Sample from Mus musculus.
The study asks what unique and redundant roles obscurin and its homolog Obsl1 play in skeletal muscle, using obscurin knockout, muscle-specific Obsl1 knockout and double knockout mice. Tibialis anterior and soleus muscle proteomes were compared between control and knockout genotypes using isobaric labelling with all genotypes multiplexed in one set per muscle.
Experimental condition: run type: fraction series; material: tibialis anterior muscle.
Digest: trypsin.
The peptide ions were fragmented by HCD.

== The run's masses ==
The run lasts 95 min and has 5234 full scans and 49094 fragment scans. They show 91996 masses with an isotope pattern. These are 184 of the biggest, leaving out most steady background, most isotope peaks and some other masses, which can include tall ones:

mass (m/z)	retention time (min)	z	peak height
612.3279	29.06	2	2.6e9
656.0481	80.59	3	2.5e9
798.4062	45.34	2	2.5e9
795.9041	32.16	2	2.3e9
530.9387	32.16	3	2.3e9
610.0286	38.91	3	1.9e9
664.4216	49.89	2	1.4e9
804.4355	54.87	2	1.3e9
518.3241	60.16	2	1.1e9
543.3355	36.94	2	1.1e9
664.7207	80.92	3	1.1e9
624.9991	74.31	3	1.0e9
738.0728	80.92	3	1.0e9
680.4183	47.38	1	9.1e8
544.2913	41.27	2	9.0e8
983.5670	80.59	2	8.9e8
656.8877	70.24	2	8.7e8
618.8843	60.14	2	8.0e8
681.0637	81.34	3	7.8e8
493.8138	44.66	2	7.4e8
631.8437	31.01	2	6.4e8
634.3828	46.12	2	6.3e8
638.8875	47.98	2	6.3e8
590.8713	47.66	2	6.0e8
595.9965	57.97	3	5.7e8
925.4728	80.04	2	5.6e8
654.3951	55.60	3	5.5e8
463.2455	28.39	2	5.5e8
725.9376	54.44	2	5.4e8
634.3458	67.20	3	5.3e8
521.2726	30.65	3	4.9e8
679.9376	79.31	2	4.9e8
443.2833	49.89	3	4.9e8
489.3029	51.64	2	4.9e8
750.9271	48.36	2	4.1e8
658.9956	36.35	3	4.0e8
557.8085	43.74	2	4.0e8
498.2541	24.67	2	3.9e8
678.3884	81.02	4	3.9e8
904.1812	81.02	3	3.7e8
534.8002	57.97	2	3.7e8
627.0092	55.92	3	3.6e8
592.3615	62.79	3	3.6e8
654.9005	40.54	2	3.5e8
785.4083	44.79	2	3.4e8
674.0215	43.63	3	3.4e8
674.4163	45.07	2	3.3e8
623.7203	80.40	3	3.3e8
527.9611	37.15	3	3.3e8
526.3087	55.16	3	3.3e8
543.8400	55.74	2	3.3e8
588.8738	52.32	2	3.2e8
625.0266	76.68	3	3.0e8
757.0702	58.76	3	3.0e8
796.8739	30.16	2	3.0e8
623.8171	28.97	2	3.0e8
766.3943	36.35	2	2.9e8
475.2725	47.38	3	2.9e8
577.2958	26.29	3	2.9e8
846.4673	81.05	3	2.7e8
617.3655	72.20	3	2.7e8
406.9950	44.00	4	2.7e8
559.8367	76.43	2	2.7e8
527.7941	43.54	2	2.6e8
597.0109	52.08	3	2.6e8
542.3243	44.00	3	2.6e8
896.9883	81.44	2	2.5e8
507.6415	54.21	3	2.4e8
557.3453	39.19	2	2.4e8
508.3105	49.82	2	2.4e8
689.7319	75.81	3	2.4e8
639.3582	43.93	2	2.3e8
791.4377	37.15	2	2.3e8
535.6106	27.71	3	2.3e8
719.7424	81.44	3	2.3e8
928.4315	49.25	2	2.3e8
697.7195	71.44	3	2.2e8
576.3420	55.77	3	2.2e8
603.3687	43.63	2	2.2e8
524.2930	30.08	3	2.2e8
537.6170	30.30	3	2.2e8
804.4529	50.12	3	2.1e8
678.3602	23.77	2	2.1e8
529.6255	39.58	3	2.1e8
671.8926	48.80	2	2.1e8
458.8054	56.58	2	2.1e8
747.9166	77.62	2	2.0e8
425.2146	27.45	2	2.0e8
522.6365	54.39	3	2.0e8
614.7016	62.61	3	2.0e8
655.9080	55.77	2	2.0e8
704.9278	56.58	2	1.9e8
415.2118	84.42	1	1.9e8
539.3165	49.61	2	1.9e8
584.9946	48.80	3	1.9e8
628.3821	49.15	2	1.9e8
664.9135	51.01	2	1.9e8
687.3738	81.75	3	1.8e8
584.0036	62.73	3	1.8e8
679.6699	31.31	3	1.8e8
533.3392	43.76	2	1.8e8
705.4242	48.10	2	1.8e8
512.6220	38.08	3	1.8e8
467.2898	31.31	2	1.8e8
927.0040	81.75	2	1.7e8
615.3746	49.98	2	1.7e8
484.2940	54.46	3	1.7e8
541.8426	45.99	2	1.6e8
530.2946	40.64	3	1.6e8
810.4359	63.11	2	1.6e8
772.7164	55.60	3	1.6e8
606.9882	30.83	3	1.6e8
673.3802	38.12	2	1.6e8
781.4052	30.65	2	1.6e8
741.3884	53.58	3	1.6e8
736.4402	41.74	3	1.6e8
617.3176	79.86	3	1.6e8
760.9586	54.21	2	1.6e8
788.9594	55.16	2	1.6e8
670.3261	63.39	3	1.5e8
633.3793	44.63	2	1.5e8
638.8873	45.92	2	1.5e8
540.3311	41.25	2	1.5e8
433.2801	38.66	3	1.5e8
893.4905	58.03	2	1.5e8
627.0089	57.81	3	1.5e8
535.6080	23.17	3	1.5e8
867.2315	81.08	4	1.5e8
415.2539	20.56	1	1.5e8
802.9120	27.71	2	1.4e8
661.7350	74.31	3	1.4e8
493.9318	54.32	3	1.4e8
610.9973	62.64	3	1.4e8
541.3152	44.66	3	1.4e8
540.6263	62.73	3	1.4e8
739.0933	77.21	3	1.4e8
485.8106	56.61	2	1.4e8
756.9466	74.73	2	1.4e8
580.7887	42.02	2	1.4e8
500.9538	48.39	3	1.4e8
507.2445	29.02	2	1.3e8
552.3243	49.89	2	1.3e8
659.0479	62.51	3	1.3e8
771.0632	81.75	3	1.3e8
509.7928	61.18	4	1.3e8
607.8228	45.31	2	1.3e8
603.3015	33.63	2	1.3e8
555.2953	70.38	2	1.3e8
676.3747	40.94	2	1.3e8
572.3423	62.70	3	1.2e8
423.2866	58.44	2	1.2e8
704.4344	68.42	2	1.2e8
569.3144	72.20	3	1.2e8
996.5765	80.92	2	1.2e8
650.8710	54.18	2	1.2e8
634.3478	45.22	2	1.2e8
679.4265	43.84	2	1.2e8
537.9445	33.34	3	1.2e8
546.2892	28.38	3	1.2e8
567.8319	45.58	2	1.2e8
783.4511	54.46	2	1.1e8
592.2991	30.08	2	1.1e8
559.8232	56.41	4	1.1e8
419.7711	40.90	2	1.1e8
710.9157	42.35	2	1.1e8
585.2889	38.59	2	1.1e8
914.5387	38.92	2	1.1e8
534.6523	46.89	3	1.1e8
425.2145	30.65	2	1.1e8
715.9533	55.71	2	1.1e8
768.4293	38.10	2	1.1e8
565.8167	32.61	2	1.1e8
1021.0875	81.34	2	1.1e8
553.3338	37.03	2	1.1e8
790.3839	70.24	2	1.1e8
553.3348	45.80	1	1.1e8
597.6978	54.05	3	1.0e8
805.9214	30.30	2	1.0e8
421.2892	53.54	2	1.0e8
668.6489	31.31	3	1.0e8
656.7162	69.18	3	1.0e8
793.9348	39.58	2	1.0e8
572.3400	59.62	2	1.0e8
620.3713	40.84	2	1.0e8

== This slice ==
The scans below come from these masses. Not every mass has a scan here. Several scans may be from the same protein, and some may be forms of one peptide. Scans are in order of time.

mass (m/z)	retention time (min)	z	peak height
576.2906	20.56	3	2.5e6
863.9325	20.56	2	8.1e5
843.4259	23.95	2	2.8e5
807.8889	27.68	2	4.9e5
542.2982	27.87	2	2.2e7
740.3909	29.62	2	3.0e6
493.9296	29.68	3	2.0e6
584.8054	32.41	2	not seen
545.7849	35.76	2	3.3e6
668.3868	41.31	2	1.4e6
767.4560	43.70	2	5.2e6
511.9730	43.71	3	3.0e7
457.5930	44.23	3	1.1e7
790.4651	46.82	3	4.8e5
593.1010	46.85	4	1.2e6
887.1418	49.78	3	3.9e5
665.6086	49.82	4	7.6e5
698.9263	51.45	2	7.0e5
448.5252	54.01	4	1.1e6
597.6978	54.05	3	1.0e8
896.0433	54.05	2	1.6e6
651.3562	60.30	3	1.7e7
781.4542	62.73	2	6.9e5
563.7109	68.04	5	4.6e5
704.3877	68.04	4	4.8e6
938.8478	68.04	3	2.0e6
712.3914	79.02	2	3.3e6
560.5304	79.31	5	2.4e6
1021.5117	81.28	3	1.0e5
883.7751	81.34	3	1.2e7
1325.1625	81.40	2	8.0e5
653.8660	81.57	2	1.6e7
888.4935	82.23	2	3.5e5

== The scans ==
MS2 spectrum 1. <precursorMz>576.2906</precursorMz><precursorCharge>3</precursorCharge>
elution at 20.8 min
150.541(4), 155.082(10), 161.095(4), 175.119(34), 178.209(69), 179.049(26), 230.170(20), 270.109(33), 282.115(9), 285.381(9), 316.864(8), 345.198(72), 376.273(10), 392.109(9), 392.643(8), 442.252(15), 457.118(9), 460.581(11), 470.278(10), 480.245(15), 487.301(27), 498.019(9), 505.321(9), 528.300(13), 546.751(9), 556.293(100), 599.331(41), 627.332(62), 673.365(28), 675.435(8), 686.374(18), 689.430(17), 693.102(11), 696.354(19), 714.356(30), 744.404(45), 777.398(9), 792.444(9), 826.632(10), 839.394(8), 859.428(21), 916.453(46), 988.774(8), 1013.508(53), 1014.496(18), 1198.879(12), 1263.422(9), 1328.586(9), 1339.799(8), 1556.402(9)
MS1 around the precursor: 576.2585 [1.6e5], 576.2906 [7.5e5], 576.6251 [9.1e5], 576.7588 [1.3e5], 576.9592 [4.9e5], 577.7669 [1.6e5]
Fragment assignments:
175.119	y1
487.301	y4
673.365	y6
744.404	y7
859.428	y8
916.453	y9
1013.508	y10
345.198	b1
442.252	b2
556.293	b3
627.332	b4
714.356	b5
470.278	y4-NH3
696.354	b5-H2O
528.300	a3
686.374	a5
155.082	internal PG
270.109	internal PGD
230.170	cleaved tag
Possible sequences: {"[TMT6plex]-DPNASPGDAGEQAIR": 0.99}
Protein: Vinculin (Vcl, Q64727)

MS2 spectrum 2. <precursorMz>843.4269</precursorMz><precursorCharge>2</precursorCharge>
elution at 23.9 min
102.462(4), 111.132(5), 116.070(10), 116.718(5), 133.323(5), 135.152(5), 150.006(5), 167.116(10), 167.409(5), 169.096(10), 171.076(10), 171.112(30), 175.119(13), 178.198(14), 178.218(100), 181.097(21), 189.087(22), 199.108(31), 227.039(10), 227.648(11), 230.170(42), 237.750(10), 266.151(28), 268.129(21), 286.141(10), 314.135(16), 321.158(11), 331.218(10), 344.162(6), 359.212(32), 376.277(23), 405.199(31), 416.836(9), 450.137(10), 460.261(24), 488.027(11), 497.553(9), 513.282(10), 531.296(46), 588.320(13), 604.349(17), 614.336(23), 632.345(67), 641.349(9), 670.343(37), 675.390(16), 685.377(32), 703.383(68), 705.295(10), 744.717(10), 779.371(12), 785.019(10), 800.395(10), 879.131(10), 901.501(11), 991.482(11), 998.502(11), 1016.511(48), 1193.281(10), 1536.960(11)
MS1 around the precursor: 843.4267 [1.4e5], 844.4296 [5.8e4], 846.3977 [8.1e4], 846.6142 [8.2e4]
Fragment assignments:
405.199	y4
670.343	y7
359.212	b1
460.261	b2
531.296	b3
632.345	b4
703.383	b5
1016.511	b8
189.087	y2-H2O
513.282	b3-H2O
614.336	b4-H2O
685.377	b5-H2O
998.502	b8-H2O
331.218	a1
604.349	a4
675.390	a5
169.096	internal AP
171.112	internal PT-CO
181.097	internal PT-H2O
199.108	internal PT
266.151	internal PPA
268.129	internal PTS-H2O
286.141	internal PTS
314.135	internal PTD
230.170	cleaved tag
Possible sequences: {"[TMT6plex]-ETATAPTDPPAPTST": 0.99}
Protein: ATP-dependent Clp protease proteolytic subunit, mitochondrial (Clpp, O88696)

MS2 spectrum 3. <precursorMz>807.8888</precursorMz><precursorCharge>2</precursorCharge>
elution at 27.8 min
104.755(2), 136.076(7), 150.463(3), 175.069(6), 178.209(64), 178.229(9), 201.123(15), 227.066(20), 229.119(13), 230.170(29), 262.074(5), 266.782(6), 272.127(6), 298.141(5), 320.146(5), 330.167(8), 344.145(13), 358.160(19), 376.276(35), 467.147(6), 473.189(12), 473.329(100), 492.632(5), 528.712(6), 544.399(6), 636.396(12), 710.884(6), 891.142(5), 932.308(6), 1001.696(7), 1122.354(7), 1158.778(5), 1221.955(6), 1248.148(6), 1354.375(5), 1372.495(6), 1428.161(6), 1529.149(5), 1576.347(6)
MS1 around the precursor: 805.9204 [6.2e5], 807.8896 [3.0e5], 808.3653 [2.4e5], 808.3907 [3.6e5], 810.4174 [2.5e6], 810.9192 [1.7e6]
Fragment assignments:
376.276	y1
473.329	y2
636.396	y3
358.160	b3
473.189	b4
227.066	b2-H2O
330.167	a3
175.069	internal SS
201.123	internal DL-CO
229.119	internal DL
344.145	internal DLD
136.076	immonium Y
230.170	cleaved tag
Possible sequences: {"[Acetyl]-SDLDSSSSSAYPK[TMT6plex]": 0.90}
Protein: ATP-dependent 6-phosphofructokinase, platelet type (Pfkp, Q9WUA3)

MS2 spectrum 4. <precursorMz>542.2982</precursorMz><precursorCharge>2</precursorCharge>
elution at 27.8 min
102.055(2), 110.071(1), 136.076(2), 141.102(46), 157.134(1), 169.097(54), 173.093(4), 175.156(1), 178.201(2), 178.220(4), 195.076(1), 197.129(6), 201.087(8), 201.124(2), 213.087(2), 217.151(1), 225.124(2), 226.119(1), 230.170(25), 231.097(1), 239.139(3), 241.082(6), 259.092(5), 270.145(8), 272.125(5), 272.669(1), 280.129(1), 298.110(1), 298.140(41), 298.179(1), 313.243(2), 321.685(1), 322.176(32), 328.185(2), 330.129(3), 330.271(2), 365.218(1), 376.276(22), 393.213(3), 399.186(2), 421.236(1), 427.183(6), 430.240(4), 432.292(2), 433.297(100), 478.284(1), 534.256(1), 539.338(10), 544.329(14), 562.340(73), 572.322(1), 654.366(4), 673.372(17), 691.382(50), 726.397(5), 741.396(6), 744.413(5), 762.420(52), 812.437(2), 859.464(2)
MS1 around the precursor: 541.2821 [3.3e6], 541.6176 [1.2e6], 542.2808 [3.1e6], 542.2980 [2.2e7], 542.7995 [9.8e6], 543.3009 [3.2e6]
Fragment assignments:
376.276	y1
539.338	y2
231.097	b2
213.087	b2-H2O
102.055	a1
136.076	immonium Y
230.170	cleaved tag
Possible sequences: {"[Acetyl]-STSLNYK[TMT6plex]": 0.90}
Protein: Tripartite motif-containing 55 (Trim55, G3X8Y1)

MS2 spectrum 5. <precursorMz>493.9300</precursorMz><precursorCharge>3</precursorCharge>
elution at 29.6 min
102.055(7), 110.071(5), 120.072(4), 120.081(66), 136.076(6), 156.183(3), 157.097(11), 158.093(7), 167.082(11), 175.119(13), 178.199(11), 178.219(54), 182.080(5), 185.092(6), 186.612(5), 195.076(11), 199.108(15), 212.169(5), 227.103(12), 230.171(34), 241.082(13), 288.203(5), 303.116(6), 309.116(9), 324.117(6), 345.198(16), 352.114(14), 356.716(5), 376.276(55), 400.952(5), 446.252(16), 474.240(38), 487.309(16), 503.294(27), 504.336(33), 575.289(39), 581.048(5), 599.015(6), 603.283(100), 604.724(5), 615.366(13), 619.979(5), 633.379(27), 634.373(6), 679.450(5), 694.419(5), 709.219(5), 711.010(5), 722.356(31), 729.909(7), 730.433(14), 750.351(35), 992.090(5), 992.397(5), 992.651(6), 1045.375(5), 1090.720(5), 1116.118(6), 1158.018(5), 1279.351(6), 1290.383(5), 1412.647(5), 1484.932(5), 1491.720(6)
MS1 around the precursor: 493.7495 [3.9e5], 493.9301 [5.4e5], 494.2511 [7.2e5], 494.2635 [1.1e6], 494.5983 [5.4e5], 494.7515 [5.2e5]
Fragment assignments:
376.276	y1
504.336	y2
633.379	y3
730.433	y4
345.198	b1
474.240	b2
603.283	b3
750.351	b4
487.309	y2-NH3
615.366	y3-H2O
356.716	y4-H2O²⁺
575.289	a3
722.356	a4
199.108	internal PE-CO
227.103	internal PE
102.055	immonium E
120.081	immonium F
230.171	cleaved tag
Possible sequences: {"[TMT6plex]-DEEFPEQK[TMT6plex]": 0.99}
Protein: Vinculin (Vcl, Q64727)

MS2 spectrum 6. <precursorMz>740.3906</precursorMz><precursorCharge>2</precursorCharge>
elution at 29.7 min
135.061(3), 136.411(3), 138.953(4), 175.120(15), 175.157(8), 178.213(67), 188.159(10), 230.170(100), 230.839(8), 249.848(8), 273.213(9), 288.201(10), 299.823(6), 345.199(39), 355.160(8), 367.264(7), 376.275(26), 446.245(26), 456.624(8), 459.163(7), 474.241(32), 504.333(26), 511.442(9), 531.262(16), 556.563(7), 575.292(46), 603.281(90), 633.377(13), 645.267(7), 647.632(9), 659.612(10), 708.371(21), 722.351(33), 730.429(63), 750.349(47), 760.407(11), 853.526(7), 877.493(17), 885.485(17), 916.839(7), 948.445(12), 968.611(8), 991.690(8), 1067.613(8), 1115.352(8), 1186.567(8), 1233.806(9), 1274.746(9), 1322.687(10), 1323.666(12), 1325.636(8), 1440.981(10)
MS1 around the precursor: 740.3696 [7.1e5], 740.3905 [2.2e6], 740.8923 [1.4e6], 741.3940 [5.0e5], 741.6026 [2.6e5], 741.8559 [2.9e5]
The same neutral mass as scan 5, in a different charge state and at about the same time. The peaks in common include that scan's b1, b2, b3, b4, y1, y2, y3 and y4.
Fragment assignments:
376.275	y1
504.333	y2
633.377	y3
730.429	y4
877.493	y5
345.199	b1
474.241	b2
603.281	b3
750.349	b4
446.245	a2
575.292	a3
722.351	a4
355.160	internal PEQ
230.170	cleaved tag
Possible sequences: {"[TMT6plex]-DEEFPEQK[TMT6plex]": 0.99}
Protein: Vinculin (Vcl, Q64727)

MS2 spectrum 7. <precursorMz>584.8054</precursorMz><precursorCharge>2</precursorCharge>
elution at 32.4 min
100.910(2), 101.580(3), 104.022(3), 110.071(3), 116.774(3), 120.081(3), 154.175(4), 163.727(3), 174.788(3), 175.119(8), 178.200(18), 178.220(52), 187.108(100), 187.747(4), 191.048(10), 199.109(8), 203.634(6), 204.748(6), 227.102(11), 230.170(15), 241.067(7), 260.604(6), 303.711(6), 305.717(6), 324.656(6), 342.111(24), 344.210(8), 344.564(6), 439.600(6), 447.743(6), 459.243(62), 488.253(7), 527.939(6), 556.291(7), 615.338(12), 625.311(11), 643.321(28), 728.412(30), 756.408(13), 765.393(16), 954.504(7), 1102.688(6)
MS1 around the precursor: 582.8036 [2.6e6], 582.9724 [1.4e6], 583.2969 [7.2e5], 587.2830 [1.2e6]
Fragment assignments:
187.108	y2
344.210	b1
459.243	b2
556.291	b3
643.321	b4
756.408	b5
625.311	b4-H2O
728.412	a5
199.109	internal PE-CO
227.102	internal PE
230.170	cleaved tag
Possible sequences: {"[TMT6plex]-NDPSLPEPA": 0.99}
Protein: Asparagine--tRNA ligase, cytoplasmic (Nars1, Q8BP47)

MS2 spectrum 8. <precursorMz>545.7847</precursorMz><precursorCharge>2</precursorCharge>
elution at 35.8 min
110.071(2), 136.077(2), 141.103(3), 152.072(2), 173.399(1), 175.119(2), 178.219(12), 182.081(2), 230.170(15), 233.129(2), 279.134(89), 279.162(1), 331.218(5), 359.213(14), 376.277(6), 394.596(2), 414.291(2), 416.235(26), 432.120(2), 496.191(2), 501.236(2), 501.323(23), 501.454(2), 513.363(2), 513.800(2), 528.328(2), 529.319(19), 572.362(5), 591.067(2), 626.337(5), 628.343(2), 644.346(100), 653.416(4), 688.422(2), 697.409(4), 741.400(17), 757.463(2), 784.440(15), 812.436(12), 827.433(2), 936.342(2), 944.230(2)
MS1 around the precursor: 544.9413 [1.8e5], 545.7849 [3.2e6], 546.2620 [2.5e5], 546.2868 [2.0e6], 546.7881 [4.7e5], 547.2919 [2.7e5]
Fragment assignments:
182.081	y1
279.134	y2
359.213	b1
416.235	b2
529.319	b3
644.346	b4
741.400	b5
812.436	b6
626.337	b4-H2O
331.218	a1
501.323	a3
784.440	a6
136.077	immonium Y
230.170	cleaved tag
Possible sequences: {"[TMT6plex]-EGIDPAPY": 0.99}
Protein: Asparagine--tRNA ligase, cytoplasmic (Nars1, Q8BP47)

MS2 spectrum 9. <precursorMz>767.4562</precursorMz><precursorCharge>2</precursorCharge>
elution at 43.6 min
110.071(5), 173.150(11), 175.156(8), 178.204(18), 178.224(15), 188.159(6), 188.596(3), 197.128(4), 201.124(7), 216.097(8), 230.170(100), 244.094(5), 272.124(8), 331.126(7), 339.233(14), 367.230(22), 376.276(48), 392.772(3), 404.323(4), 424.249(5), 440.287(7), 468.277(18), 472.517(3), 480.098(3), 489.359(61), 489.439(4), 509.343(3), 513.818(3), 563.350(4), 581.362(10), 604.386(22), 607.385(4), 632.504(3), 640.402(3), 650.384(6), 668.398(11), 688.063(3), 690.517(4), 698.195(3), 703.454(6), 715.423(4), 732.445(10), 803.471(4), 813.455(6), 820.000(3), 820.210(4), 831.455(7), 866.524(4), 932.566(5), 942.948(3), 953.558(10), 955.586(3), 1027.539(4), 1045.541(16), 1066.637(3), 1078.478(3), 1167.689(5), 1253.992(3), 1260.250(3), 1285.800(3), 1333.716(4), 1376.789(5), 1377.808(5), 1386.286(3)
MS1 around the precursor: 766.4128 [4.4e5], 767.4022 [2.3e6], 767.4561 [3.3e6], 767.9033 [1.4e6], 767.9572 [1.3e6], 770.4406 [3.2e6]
Fragment assignments:
376.276	y1
489.359	y2
604.386	y3
703.454	y4
866.524	y5
953.558	y6
1066.637	y7
1167.689	y8
367.230	b1
468.277	b2
581.362	b3
668.398	b4
831.455	b5
1045.541	b7
563.350	b3-H2O
650.384	b4-H2O
813.455	b5-H2O
1027.539	b7-H2O
339.233	a1
440.287	a2
640.402	a4
201.124	internal LS
110.071	immonium H
230.170	cleaved tag
Possible sequences: {"[TMT6plex]-HTLSYVDIK[TMT6plex]": 0.99}
Protein: Succinate dehydrogenase [ubiquinone] flavoprotein subunit, mitochondrial (Sdha, Q8K2B3)

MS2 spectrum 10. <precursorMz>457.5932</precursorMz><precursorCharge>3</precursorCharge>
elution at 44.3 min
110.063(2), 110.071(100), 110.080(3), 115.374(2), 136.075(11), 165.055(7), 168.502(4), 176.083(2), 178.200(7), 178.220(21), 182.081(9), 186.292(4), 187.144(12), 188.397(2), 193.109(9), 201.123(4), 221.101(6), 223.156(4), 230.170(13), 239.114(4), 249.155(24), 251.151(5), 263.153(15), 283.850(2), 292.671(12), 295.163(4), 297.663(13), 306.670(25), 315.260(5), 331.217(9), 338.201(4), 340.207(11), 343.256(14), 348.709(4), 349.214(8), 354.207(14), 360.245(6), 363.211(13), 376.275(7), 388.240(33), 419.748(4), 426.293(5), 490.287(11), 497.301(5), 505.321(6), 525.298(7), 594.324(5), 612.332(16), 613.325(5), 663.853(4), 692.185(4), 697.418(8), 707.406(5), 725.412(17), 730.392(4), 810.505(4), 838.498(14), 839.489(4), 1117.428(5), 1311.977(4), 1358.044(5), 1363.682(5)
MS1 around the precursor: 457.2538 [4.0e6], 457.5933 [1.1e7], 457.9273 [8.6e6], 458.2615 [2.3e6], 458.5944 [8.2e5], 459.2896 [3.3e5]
Fragment assignments:
182.081	y1
295.163	y2
331.217	b1
388.240	b2
525.298	b3
263.153	b3²⁺
612.332	b4
306.670	b4²⁺
725.412	b5
363.211	b5²⁺
838.498	b6
419.748	b6²⁺
594.324	b4-H2O
297.663	b4-H2O²⁺
707.406	b5-H2O
354.207	b5-H2O²⁺
360.245	a2
497.301	a3
697.418	a5
810.505	a6
201.123	internal SL
221.101	internal HT-H2O
223.156	internal LH-CO
239.114	internal HT
251.151	internal LH
110.071	immonium H
136.075	immonium Y
230.170	cleaved tag
Possible sequences: {"[TMT6plex]-TGHSLLHTLY": 0.99}
Protein: Succinate dehydrogenase [ubiquinone] flavoprotein subunit, mitochondrial (Sdha, Q8K2B3)

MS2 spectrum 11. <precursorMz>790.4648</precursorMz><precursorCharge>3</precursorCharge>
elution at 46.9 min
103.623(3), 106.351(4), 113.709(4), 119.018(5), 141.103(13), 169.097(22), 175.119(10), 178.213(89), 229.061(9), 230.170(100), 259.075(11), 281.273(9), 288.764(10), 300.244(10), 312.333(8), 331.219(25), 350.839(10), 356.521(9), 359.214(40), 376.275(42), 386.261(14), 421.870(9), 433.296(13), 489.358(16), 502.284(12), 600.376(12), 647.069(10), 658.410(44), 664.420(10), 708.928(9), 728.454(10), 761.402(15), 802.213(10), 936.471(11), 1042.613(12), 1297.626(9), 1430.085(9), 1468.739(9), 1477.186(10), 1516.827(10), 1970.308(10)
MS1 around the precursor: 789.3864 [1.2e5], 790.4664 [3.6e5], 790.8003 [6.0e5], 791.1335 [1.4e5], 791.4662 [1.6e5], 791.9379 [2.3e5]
Fragment assignments:
376.275	y1
433.296	y2
658.410	y4
600.376	y7²⁺
664.420	y8²⁺
359.214	b1
761.402	b5
331.219	a1
230.170	cleaved tag
Possible sequences: {"[TMT6plex]-EPAFSPALQSPK[TMT6plex]PQGK[TMT6plex]": 0.90}
Protein: Isoform 3 of Echinoderm microtubule-associated protein-like 1 (Eml1, Q05BC3-3)

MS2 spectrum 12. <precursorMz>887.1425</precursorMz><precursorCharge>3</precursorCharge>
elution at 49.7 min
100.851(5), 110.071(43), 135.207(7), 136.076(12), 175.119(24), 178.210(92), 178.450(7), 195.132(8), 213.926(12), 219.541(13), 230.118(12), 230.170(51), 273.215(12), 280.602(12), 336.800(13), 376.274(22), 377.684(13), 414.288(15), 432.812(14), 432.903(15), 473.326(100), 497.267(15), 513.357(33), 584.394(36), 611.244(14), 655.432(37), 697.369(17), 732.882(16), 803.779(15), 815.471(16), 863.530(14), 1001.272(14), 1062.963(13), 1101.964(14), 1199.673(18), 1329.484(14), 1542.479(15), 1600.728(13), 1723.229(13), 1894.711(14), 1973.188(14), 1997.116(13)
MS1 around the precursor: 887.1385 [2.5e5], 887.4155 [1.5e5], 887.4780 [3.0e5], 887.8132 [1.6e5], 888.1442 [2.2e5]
Fragment assignments:
376.274	y1
473.326	y2
414.288	b2
513.357	b3
584.394	b4
655.432	b5
815.471	b6
697.369	b13²⁺
732.882	b14²⁺
273.215	a1
110.071	immonium H
136.076	immonium Y
230.170	cleaved tag
Possible sequences: {"[TMT6plex]-ALVAAC[Carbamidomethyl]AAGGQGHAM[Oxidation]IVEAYPK[TMT6plex]": 0.90}
Protein: Trifunctional enzyme subunit beta, mitochondrial (Hadhb, Q99JY0)

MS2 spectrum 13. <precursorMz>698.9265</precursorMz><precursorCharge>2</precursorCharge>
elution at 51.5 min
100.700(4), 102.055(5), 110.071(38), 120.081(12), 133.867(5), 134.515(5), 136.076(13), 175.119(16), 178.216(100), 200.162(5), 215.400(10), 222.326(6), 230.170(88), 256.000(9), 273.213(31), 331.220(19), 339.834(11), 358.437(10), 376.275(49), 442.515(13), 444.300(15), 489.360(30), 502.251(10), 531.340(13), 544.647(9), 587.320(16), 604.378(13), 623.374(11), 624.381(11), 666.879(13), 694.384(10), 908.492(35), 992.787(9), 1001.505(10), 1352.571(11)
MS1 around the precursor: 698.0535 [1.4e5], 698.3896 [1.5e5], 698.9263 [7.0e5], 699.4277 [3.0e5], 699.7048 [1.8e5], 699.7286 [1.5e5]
Against scan 9, this peptide measures about 137.06 Da lighter. Recurring here: that scan's y1, y2 and y3. Shifted by that mass: scan 9's b2 to 331.220 (b1 here), b3 to 444.300 (b2 here), b4 to 531.340 (b3 here), b5 to 694.384 (b4 here), b7 to 908.492 (b6 here).
Fragment assignments:
376.275	y1
489.360	y2
604.378	y3
331.220	b1
444.300	b2
531.340	b3
694.384	b4
908.492	b6
136.076	immonium Y
230.170	cleaved tag
Possible sequences: {"[TMT6plex]-TLSYVDIK[TMT6plex]": 0.99}
Protein: Succinate dehydrogenase [ubiquinone] flavoprotein subunit, mitochondrial (Sdha, Q8K2B3)

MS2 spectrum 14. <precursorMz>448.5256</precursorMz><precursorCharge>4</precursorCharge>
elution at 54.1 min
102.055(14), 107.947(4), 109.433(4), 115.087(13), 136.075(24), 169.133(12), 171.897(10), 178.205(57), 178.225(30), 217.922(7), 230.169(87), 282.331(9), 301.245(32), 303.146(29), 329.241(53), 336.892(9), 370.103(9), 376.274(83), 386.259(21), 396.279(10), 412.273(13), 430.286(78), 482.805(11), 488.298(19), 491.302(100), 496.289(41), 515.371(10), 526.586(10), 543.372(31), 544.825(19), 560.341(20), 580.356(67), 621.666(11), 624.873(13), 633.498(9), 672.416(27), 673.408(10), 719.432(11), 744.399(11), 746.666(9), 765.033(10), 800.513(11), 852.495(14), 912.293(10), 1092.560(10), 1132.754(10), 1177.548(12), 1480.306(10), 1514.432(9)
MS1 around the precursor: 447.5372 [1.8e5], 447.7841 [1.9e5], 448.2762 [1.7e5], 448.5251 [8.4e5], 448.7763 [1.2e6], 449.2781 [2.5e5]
Fragment assignments:
376.274	y1
491.302	y2
800.513	y5
560.341	y7²⁺
624.873	y8²⁺
329.241	b1
430.286	b2
543.372	b3
672.416	b4
496.289	b6²⁺
544.825	b7²⁺
412.273	b2-H2O
301.245	a1
515.371	a3
102.055	immonium E
136.075	immonium Y
230.169	cleaved tag
Possible sequences: {"[TMT6plex]-VTLEYRPVIDK[TMT6plex]": 0.99}
Protein: Succinate dehydrogenase [ubiquinone] flavoprotein subunit, mitochondrial (Sdha, Q8K2B3)

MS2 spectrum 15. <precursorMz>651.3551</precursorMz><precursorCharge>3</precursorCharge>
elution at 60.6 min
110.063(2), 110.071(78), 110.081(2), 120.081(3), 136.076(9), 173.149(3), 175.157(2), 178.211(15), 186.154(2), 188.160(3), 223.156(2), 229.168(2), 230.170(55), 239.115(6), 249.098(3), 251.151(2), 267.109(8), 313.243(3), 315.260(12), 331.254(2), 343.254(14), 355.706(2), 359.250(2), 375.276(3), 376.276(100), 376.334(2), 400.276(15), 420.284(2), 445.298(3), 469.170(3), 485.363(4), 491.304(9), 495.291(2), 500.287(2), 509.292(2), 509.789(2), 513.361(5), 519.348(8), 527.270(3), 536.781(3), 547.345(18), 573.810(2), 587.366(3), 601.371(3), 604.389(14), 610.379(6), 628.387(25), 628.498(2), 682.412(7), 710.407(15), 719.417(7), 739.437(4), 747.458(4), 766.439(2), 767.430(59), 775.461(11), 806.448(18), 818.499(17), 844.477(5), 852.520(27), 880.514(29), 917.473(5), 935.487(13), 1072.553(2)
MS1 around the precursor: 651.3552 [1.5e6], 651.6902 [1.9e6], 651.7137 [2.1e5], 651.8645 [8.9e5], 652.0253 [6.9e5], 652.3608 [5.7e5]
Fragment assignments:
376.276	y1
491.304	y2
604.389	y3
719.417	y4
806.448	y5
935.487	y6
1072.553	y7
536.781	y7²⁺
343.254	b1
400.276	b2
547.345	b3
710.407	b4
767.430	b5
880.514	b6
509.292	b7²⁺
573.810	b8²⁺
359.250	y1-NH3
587.366	y3-NH3
917.473	y6-H2O
500.287	b7-H2O²⁺
315.260	a1
519.348	a3
682.412	a4
739.437	a5
852.520	a6
223.156	internal LH-CO
239.115	internal HE-CO
249.098	internal HE-H2O
251.151	internal LH
267.109	internal HE
469.170	internal HESD
110.071	immonium H
120.081	immonium F
136.076	immonium Y
230.170	cleaved tag
509.789	b7²⁺ isotope
Possible sequences: {"[TMT6plex]-LGFYGLHESDLDK[TMT6plex]": 0.99}
Protein: 2-oxoglutarate dehydrogenase complex component E1 (Ogdh, Q60597)

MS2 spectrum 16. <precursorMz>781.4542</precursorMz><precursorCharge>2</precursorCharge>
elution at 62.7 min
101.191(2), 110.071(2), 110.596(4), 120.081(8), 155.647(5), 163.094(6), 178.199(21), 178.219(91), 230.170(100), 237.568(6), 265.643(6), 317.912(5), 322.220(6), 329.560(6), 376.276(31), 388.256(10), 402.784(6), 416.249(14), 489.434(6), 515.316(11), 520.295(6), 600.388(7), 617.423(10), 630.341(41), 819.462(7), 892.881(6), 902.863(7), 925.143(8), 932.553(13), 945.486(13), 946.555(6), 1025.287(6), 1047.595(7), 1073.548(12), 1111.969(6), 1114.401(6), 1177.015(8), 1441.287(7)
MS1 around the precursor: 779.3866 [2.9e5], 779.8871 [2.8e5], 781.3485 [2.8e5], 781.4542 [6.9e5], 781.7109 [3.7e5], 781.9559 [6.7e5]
Fragment assignments:
376.276	y1
617.423	y3
819.462	y5
932.553	y6
1047.595	y7
416.249	b1
515.316	b2
630.341	b3
945.486	b6
1073.548	b7
600.388	y3-NH3
388.256	a1
230.170	cleaved tag
Possible sequences: {"[TMT6plex]-WVDISDQLK[TMT6plex]": 0.99}
Protein: ADP-ribose pyrophosphatase, mitochondrial (Nudt9, Q8BVU5)

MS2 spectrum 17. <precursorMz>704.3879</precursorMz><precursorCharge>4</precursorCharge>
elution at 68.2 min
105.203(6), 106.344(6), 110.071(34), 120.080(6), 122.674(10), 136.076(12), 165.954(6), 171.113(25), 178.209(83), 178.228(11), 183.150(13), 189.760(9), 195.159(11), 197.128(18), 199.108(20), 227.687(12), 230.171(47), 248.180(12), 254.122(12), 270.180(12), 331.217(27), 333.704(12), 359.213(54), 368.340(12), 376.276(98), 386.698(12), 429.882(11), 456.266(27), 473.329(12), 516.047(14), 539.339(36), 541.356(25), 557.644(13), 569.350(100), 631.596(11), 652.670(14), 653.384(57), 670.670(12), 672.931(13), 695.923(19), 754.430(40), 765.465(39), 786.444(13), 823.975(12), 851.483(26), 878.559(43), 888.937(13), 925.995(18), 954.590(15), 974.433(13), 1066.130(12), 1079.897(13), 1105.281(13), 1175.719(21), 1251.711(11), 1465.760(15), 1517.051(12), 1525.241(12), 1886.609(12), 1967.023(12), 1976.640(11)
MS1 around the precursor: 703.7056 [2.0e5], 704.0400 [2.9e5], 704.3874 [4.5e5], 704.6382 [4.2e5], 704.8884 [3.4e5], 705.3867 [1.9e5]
Fragment assignments:
376.276	y1
539.339	y2
653.384	y3
754.430	y4
851.483	y5
359.213	b1
456.266	b2
569.350	b3
765.465	b5
878.559	b6
1175.719	b9
925.995	b15²⁺
786.444	b12-H2O²⁺
331.217	a1
541.356	a3
171.113	internal GI
197.128	internal PV
199.108	internal PT
110.071	immonium H
136.076	immonium Y
230.171	cleaved tag
Possible sequences: {"[TMT6plex]-EPIPVLPTVHYNM[Oxidation]GGIPTNYK[TMT6plex]": 0.99}
Protein: Succinate dehydrogenase [ubiquinone] flavoprotein subunit, mitochondrial (Sdha, Q8K2B3)

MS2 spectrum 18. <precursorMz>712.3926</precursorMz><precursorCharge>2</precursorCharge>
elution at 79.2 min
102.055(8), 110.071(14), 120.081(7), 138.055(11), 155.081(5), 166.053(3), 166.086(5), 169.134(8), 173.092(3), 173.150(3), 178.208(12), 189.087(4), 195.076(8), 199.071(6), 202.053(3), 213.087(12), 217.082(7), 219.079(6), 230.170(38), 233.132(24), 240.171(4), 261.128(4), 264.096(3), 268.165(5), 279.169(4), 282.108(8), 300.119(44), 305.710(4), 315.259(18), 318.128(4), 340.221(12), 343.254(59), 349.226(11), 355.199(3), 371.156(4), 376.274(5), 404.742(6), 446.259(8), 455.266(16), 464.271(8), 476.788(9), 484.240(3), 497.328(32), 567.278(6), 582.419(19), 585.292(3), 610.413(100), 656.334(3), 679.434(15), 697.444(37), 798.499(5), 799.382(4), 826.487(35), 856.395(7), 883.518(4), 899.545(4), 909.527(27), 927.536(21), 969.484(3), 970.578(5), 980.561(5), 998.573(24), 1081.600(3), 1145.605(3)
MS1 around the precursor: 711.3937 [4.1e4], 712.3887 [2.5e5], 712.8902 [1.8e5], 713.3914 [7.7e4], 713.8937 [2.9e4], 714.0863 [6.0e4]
Fragment assignments:
166.086	y1
279.169	y2
343.254	b1
497.328	b3
610.413	b4
697.444	b5
826.487	b6
927.536	b7
998.573	b8
1145.605	b9
679.434	b5-H2O
909.527	b7-H2O
980.561	b8-H2O
315.259	a1
582.419	a4
899.545	a7
970.578	a8
155.081	internal PG
173.092	internal TA
189.087	internal SE-CO
199.071	internal SE-H2O
217.082	internal SE
219.079	internal AM[Oxidation]
233.132	internal M[Oxidation]I-CO
261.128	internal M[Oxidation]I
268.165	internal PGI
300.119	internal SET-H2O
318.128	internal SET
355.199	internal PGIS
484.240	internal PGISE
585.292	internal PGISET
102.055	immonium E
120.081	immonium F
230.170	cleaved tag
Possible sequences: {"[TMT6plex]-LPGISETAM[Oxidation]IF": 0.99}
Protein: Succinate dehydrogenase [ubiquinone] flavoprotein subunit, mitochondrial (Sdha, Q8K2B3)

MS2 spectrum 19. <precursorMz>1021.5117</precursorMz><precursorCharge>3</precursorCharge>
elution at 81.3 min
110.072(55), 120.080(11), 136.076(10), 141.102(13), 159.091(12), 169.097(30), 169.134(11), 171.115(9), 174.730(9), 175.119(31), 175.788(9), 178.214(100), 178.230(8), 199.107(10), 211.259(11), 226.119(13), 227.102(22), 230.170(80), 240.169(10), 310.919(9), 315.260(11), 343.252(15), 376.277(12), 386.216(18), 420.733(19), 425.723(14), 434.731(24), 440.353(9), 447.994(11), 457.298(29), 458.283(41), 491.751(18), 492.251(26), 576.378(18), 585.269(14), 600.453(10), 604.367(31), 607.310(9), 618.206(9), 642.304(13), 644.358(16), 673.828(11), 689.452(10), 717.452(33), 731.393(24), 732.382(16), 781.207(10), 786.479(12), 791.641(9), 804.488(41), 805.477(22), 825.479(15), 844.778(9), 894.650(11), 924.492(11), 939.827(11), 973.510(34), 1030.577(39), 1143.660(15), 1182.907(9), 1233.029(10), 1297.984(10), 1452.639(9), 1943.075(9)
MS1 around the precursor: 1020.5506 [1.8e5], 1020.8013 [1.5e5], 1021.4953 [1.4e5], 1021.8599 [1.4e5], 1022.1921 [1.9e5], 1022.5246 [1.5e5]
Fragment assignments:
175.119	y1
585.269	y5
642.304	y6
1452.639	y13
343.252	b1
457.298	b2
604.367	b3
717.452	b4
804.488	b5
1030.577	b7
1143.660	b8
786.479	b5-H2O
315.260	a1
576.378	a3
689.452	a4
110.072	immonium H
120.080	immonium F
230.170	cleaved tag
Possible sequences: {"[TMT6plex]-LNFLSPELPAVAEFSTNETMGHSADR": 0.90}
Protein: Trifunctional enzyme subunit beta, mitochondrial (Hadhb, Q99JY0)

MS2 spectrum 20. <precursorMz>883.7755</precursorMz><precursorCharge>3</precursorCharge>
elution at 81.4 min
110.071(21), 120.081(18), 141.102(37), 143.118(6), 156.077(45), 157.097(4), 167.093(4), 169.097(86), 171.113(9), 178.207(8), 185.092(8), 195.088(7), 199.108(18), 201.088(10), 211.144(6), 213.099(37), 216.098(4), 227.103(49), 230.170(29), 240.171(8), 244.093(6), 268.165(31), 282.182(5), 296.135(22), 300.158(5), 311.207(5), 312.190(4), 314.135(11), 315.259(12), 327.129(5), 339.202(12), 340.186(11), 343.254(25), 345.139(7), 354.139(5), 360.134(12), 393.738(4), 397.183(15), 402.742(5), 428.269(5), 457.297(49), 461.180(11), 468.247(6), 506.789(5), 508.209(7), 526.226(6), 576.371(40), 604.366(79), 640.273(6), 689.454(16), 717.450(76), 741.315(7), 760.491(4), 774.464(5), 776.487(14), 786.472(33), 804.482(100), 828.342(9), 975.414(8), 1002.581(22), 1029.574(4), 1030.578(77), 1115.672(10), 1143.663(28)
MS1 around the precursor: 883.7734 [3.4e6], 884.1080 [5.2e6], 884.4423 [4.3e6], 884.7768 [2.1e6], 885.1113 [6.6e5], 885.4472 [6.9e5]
Compared with scan 19, this peptide measures about 413.21 Da lighter. Recurring here: scan 19's b1, b2, b3, b4, b5, b7 and b8.
Fragment assignments:
156.077	y1
213.099	y2
360.134	y3
461.180	y4
343.254	b1
457.297	b2
604.366	b3
717.450	b4
804.482	b5
1030.578	b7
1143.663	b8
195.088	y2-H2O
296.135	y3-CH4SO
397.183	y4-CH4SO
526.226	y5-CH4SO
640.273	y6-CH4SO
741.315	y7-CH4SO
975.414	y9-CH4SO
786.472	b5-H2O
315.259	a1
576.371	a3
689.454	a4
776.487	a5
1002.581	a7
1115.672	a8
141.102	internal PA-CO
143.118	internal AV-CO
157.097	internal SP-CO
169.097	internal PA
171.113	internal AV
185.092	internal SP
199.108	internal PE-CO
201.088	internal AE
211.144	internal LP
216.098	internal TN
227.103	internal PE
244.093	internal NE
268.165	internal PAV
282.182	internal LPA
300.158	internal VAE
314.135	internal SPE
327.129	internal TNE-H2O
339.202	internal PAVA
340.186	internal PEL
345.139	internal TNE
468.247	internal PAVAE
110.071	immonium H
120.081	immonium F
230.170	cleaved tag
Possible sequences: {"[TMT6plex]-LNFLSPELPAVAEFSTNETM[Oxidation]GH": 0.99}
Protein: Trifunctional enzyme subunit beta, mitochondrial (Hadhb, Q99JY0)

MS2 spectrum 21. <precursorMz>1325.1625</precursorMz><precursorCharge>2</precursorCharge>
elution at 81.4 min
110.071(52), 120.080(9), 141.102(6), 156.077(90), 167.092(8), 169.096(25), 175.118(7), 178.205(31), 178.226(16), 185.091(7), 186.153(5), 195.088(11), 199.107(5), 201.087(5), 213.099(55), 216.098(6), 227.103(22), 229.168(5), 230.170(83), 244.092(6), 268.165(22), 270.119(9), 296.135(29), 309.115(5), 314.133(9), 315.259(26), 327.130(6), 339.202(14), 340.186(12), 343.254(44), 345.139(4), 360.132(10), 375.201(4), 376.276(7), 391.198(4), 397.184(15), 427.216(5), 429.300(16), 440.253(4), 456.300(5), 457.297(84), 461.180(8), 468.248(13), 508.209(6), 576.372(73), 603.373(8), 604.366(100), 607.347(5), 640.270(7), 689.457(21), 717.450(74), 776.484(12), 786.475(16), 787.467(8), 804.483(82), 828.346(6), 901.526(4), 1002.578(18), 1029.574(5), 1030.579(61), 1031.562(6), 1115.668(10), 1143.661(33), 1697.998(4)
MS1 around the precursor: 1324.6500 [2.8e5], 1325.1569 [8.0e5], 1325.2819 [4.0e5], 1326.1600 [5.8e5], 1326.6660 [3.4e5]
Same neutral mass as scan 20, at another charge and at about the same time. Recurring here: scan 20's b4, b5, b7, b8, y1, y2, y3 and y4.
Fragment assignments:
156.077	y1
213.099	y2
360.132	y3
461.180	y4
343.254	b1
457.297	b2
604.366	b3
717.450	b4
804.483	b5
901.526	b6
1030.579	b7
1143.661	b8
195.088	y2-H2O
296.135	y3-CH4SO
397.184	y4-CH4SO
640.270	y6-CH4SO
828.346	y8-CH4SO
786.475	b5-H2O
315.259	a1
429.300	a2
576.372	a3
689.457	a4
776.484	a5
1002.578	a7
1115.668	a8
141.102	internal PA-CO
169.096	internal PA
185.091	internal SP
199.107	internal PE-CO
201.087	internal AE
216.098	internal TN
227.103	internal PE
244.092	internal NE
268.165	internal PAV
314.133	internal SPE
327.130	internal TNE-H2O
339.202	internal PAVA
340.186	internal PEL
345.139	internal TNE
375.201	internal NFL
427.216	internal LSPE
468.248	internal PAVAE
607.347	internal PELPAV
110.071	immonium H
120.080	immonium F
230.170	cleaved tag
Possible sequences: {"[TMT6plex]-LNFLSPELPAVAEFSTNETM[Oxidation]GH": 0.99}
Protein: Trifunctional enzyme subunit beta, mitochondrial (Hadhb, Q99JY0)

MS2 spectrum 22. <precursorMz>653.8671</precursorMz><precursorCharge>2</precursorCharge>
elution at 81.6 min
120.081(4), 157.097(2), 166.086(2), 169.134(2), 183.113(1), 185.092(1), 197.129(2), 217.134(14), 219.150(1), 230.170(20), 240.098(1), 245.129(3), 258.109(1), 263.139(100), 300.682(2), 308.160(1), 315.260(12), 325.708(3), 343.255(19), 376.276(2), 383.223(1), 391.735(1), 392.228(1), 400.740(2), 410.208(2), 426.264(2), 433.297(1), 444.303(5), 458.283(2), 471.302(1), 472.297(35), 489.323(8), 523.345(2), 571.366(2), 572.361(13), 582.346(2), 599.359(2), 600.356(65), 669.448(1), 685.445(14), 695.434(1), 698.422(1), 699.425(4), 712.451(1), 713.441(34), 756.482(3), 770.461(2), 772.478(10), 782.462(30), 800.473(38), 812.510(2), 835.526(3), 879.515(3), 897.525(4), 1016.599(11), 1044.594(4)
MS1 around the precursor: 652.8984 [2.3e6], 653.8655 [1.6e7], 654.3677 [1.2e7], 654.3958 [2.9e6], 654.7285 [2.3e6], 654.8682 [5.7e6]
Fragment assignments:
166.086	y1
263.139	y2
410.208	y3
343.255	b1
472.297	b2
600.356	b3
713.441	b4
800.473	b5
897.525	b6
1044.594	b7
245.129	y2-H2O
582.346	b3-H2O
695.434	b4-H2O
782.462	b5-H2O
879.515	b6-H2O
315.260	a1
444.303	a2
572.361	a3
685.445	a4
772.478	a5
1016.599	a7
157.097	internal SP-CO
185.092	internal SP
240.098	internal EQ-H2O
258.109	internal EQ
120.081	immonium F
230.170	cleaved tag
Possible sequences: {"[TMT6plex]-IEQLSPFPF": 0.80, "[TMT6plex]-LEQISPFPF": 0.20}
Leucine and isoleucine cannot be told apart here.
Protein: 2-oxoglutarate dehydrogenase complex component E1 (Ogdh, Q60597)

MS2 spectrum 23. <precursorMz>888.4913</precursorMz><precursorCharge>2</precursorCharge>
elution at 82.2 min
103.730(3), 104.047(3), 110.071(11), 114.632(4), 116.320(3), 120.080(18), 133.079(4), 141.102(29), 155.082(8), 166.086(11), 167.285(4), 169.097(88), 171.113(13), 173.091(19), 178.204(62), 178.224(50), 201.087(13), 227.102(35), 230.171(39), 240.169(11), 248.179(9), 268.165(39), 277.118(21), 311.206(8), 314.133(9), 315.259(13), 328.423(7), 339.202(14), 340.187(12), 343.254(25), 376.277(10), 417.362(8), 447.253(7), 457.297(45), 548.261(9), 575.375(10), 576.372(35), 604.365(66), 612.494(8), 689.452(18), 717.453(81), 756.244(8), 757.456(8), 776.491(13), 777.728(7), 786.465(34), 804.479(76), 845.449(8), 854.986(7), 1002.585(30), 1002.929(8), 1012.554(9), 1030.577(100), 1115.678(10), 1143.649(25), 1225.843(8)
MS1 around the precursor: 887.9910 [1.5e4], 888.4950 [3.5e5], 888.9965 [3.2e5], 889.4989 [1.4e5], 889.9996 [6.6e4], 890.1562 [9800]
Relative to scan 19, the neutral mass is about 1286.55 Da lighter. The peaks in common include scan 19's b1, b2, b3, b4, b5 and b7.
Fragment assignments:
166.086	y1
343.254	b1
457.297	b2
604.365	b3
717.453	b4
804.479	b5
1030.577	b7
277.118	y2-H2O
786.465	b5-H2O
315.259	a1
576.372	a3
689.452	a4
776.491	a5
1002.585	a7
141.102	internal PA-CO
169.097	internal PA
171.113	internal AV
173.091	internal AE-CO
201.087	internal AE
227.102	internal PE
268.165	internal PAV
314.133	internal SPE
339.202	internal PAVA
340.187	internal PEL
120.080	immonium F
230.171	cleaved tag
Possible sequences: {"[TMT6plex]-LNFLSPELPAVAEF": 0.99}
Protein: Trifunctional enzyme subunit beta, mitochondrial (Hadhb, Q99JY0)

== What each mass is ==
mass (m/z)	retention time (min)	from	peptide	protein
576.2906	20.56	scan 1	[TMT6plex]-DPNASPGDAGEQAIR	Vcl
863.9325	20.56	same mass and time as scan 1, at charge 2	[TMT6plex]-DPNASPGDAGEQAIR	Vcl
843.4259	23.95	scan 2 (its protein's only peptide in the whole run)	[TMT6plex]-ETATAPTDPPAPTST	Clpp (rests on one peptide)
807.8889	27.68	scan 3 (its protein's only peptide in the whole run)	[Acetyl]-SDLDSSSSSAYPK[TMT6plex]	Pfkp (rests on one peptide)
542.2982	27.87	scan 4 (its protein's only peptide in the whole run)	[Acetyl]-STSLNYK[TMT6plex]	Trim55 (rests on one peptide)
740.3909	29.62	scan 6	[TMT6plex]-DEEFPEQK[TMT6plex]	Vcl
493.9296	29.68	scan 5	[TMT6plex]-DEEFPEQK[TMT6plex]	Vcl
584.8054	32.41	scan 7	[TMT6plex]-NDPSLPEPA	Nars1
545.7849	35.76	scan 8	[TMT6plex]-EGIDPAPY	Nars1
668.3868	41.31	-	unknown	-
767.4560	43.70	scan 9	[TMT6plex]-HTLSYVDIK[TMT6plex]	Sdha
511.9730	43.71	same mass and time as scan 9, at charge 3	[TMT6plex]-HTLSYVDIK[TMT6plex]	Sdha
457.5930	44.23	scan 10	[TMT6plex]-TGHSLLHTLY	Sdha
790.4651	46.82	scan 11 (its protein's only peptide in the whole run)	[TMT6plex]-EPAFSPALQSPK[TMT6plex]PQGK[TMT6plex]	Eml1 (rests on one peptide)
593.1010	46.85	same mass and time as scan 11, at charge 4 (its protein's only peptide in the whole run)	[TMT6plex]-EPAFSPALQSPK[TMT6plex]PQGK[TMT6plex]	Eml1 (rests on one peptide)
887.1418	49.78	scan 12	[TMT6plex]-ALVAAC[Carbamidomethyl]AAGGQGHAM[Oxidation]IVEAYPK[TMT6plex]	Hadhb
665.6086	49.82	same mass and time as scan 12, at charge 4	[TMT6plex]-ALVAAC[Carbamidomethyl]AAGGQGHAM[Oxidation]IVEAYPK[TMT6plex]	Hadhb
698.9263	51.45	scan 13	[TMT6plex]-TLSYVDIK[TMT6plex]	Sdha
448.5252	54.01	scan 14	[TMT6plex]-VTLEYRPVIDK[TMT6plex]	Sdha
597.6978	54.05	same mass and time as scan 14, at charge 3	[TMT6plex]-VTLEYRPVIDK[TMT6plex]	Sdha
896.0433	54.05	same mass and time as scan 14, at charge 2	[TMT6plex]-VTLEYRPVIDK[TMT6plex]	Sdha
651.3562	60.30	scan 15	[TMT6plex]-LGFYGLHESDLDK[TMT6plex]	Ogdh
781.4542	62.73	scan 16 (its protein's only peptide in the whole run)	[TMT6plex]-WVDISDQLK[TMT6plex]	Nudt9 (rests on one peptide)
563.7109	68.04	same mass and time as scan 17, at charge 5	[TMT6plex]-EPIPVLPTVHYNM[Oxidation]GGIPTNYK[TMT6plex]	Sdha
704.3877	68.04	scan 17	[TMT6plex]-EPIPVLPTVHYNM[Oxidation]GGIPTNYK[TMT6plex]	Sdha
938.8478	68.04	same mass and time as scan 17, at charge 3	[TMT6plex]-EPIPVLPTVHYNM[Oxidation]GGIPTNYK[TMT6plex]	Sdha
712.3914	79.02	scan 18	[TMT6plex]-LPGISETAM[Oxidation]IF	Sdha
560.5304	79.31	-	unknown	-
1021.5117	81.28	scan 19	[TMT6plex]-LNFLSPELPAVAEFSTNETMGHSADR	Hadhb
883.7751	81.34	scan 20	[TMT6plex]-LNFLSPELPAVAEFSTNETM[Oxidation]GH	Hadhb
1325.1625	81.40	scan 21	[TMT6plex]-LNFLSPELPAVAEFSTNETM[Oxidation]GH	Hadhb
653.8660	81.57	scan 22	[TMT6plex]-IEQLSPFPF (I or L uncertain)	Ogdh
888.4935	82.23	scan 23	[TMT6plex]-LNFLSPELPAVAEF	Hadhb

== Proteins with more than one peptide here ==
- Scans 1, 5 and 6: 2 peptides of Vinculin (Vcl, Q64727). These scans cover residues 286-300 and 882-889 of its 1066 residues.
- Scans 7 and 8: 2 peptides of Asparagine--tRNA ligase, cytoplasmic (Nars1, Q8BP47). These scans cover residues 116-124 and 503-510 of its 559 residues.
- Scans 9, 10, 13, 14, 17 and 18: 6 peptides of Succinate dehydrogenase [ubiquinone] flavoprotein subunit, mitochondrial (Sdha, Q8K2B3). These scans cover residues 196-205, 380-390, 398-418, 625-633 and 637-647 of its 664 residues.
- Scans 12, 19, 20, 21 and 23: 4 peptides of Trifunctional enzyme subunit beta, mitochondrial (Hadhb, Q99JY0). These scans cover residues 205-230 and 454-475 of its 475 residues.
- Scans 15 and 22: 2 peptides of 2-oxoglutarate dehydrogenase complex component E1 (Ogdh, Q60597). These scans cover residues 172-184 and 930-938 of its 1023 residues.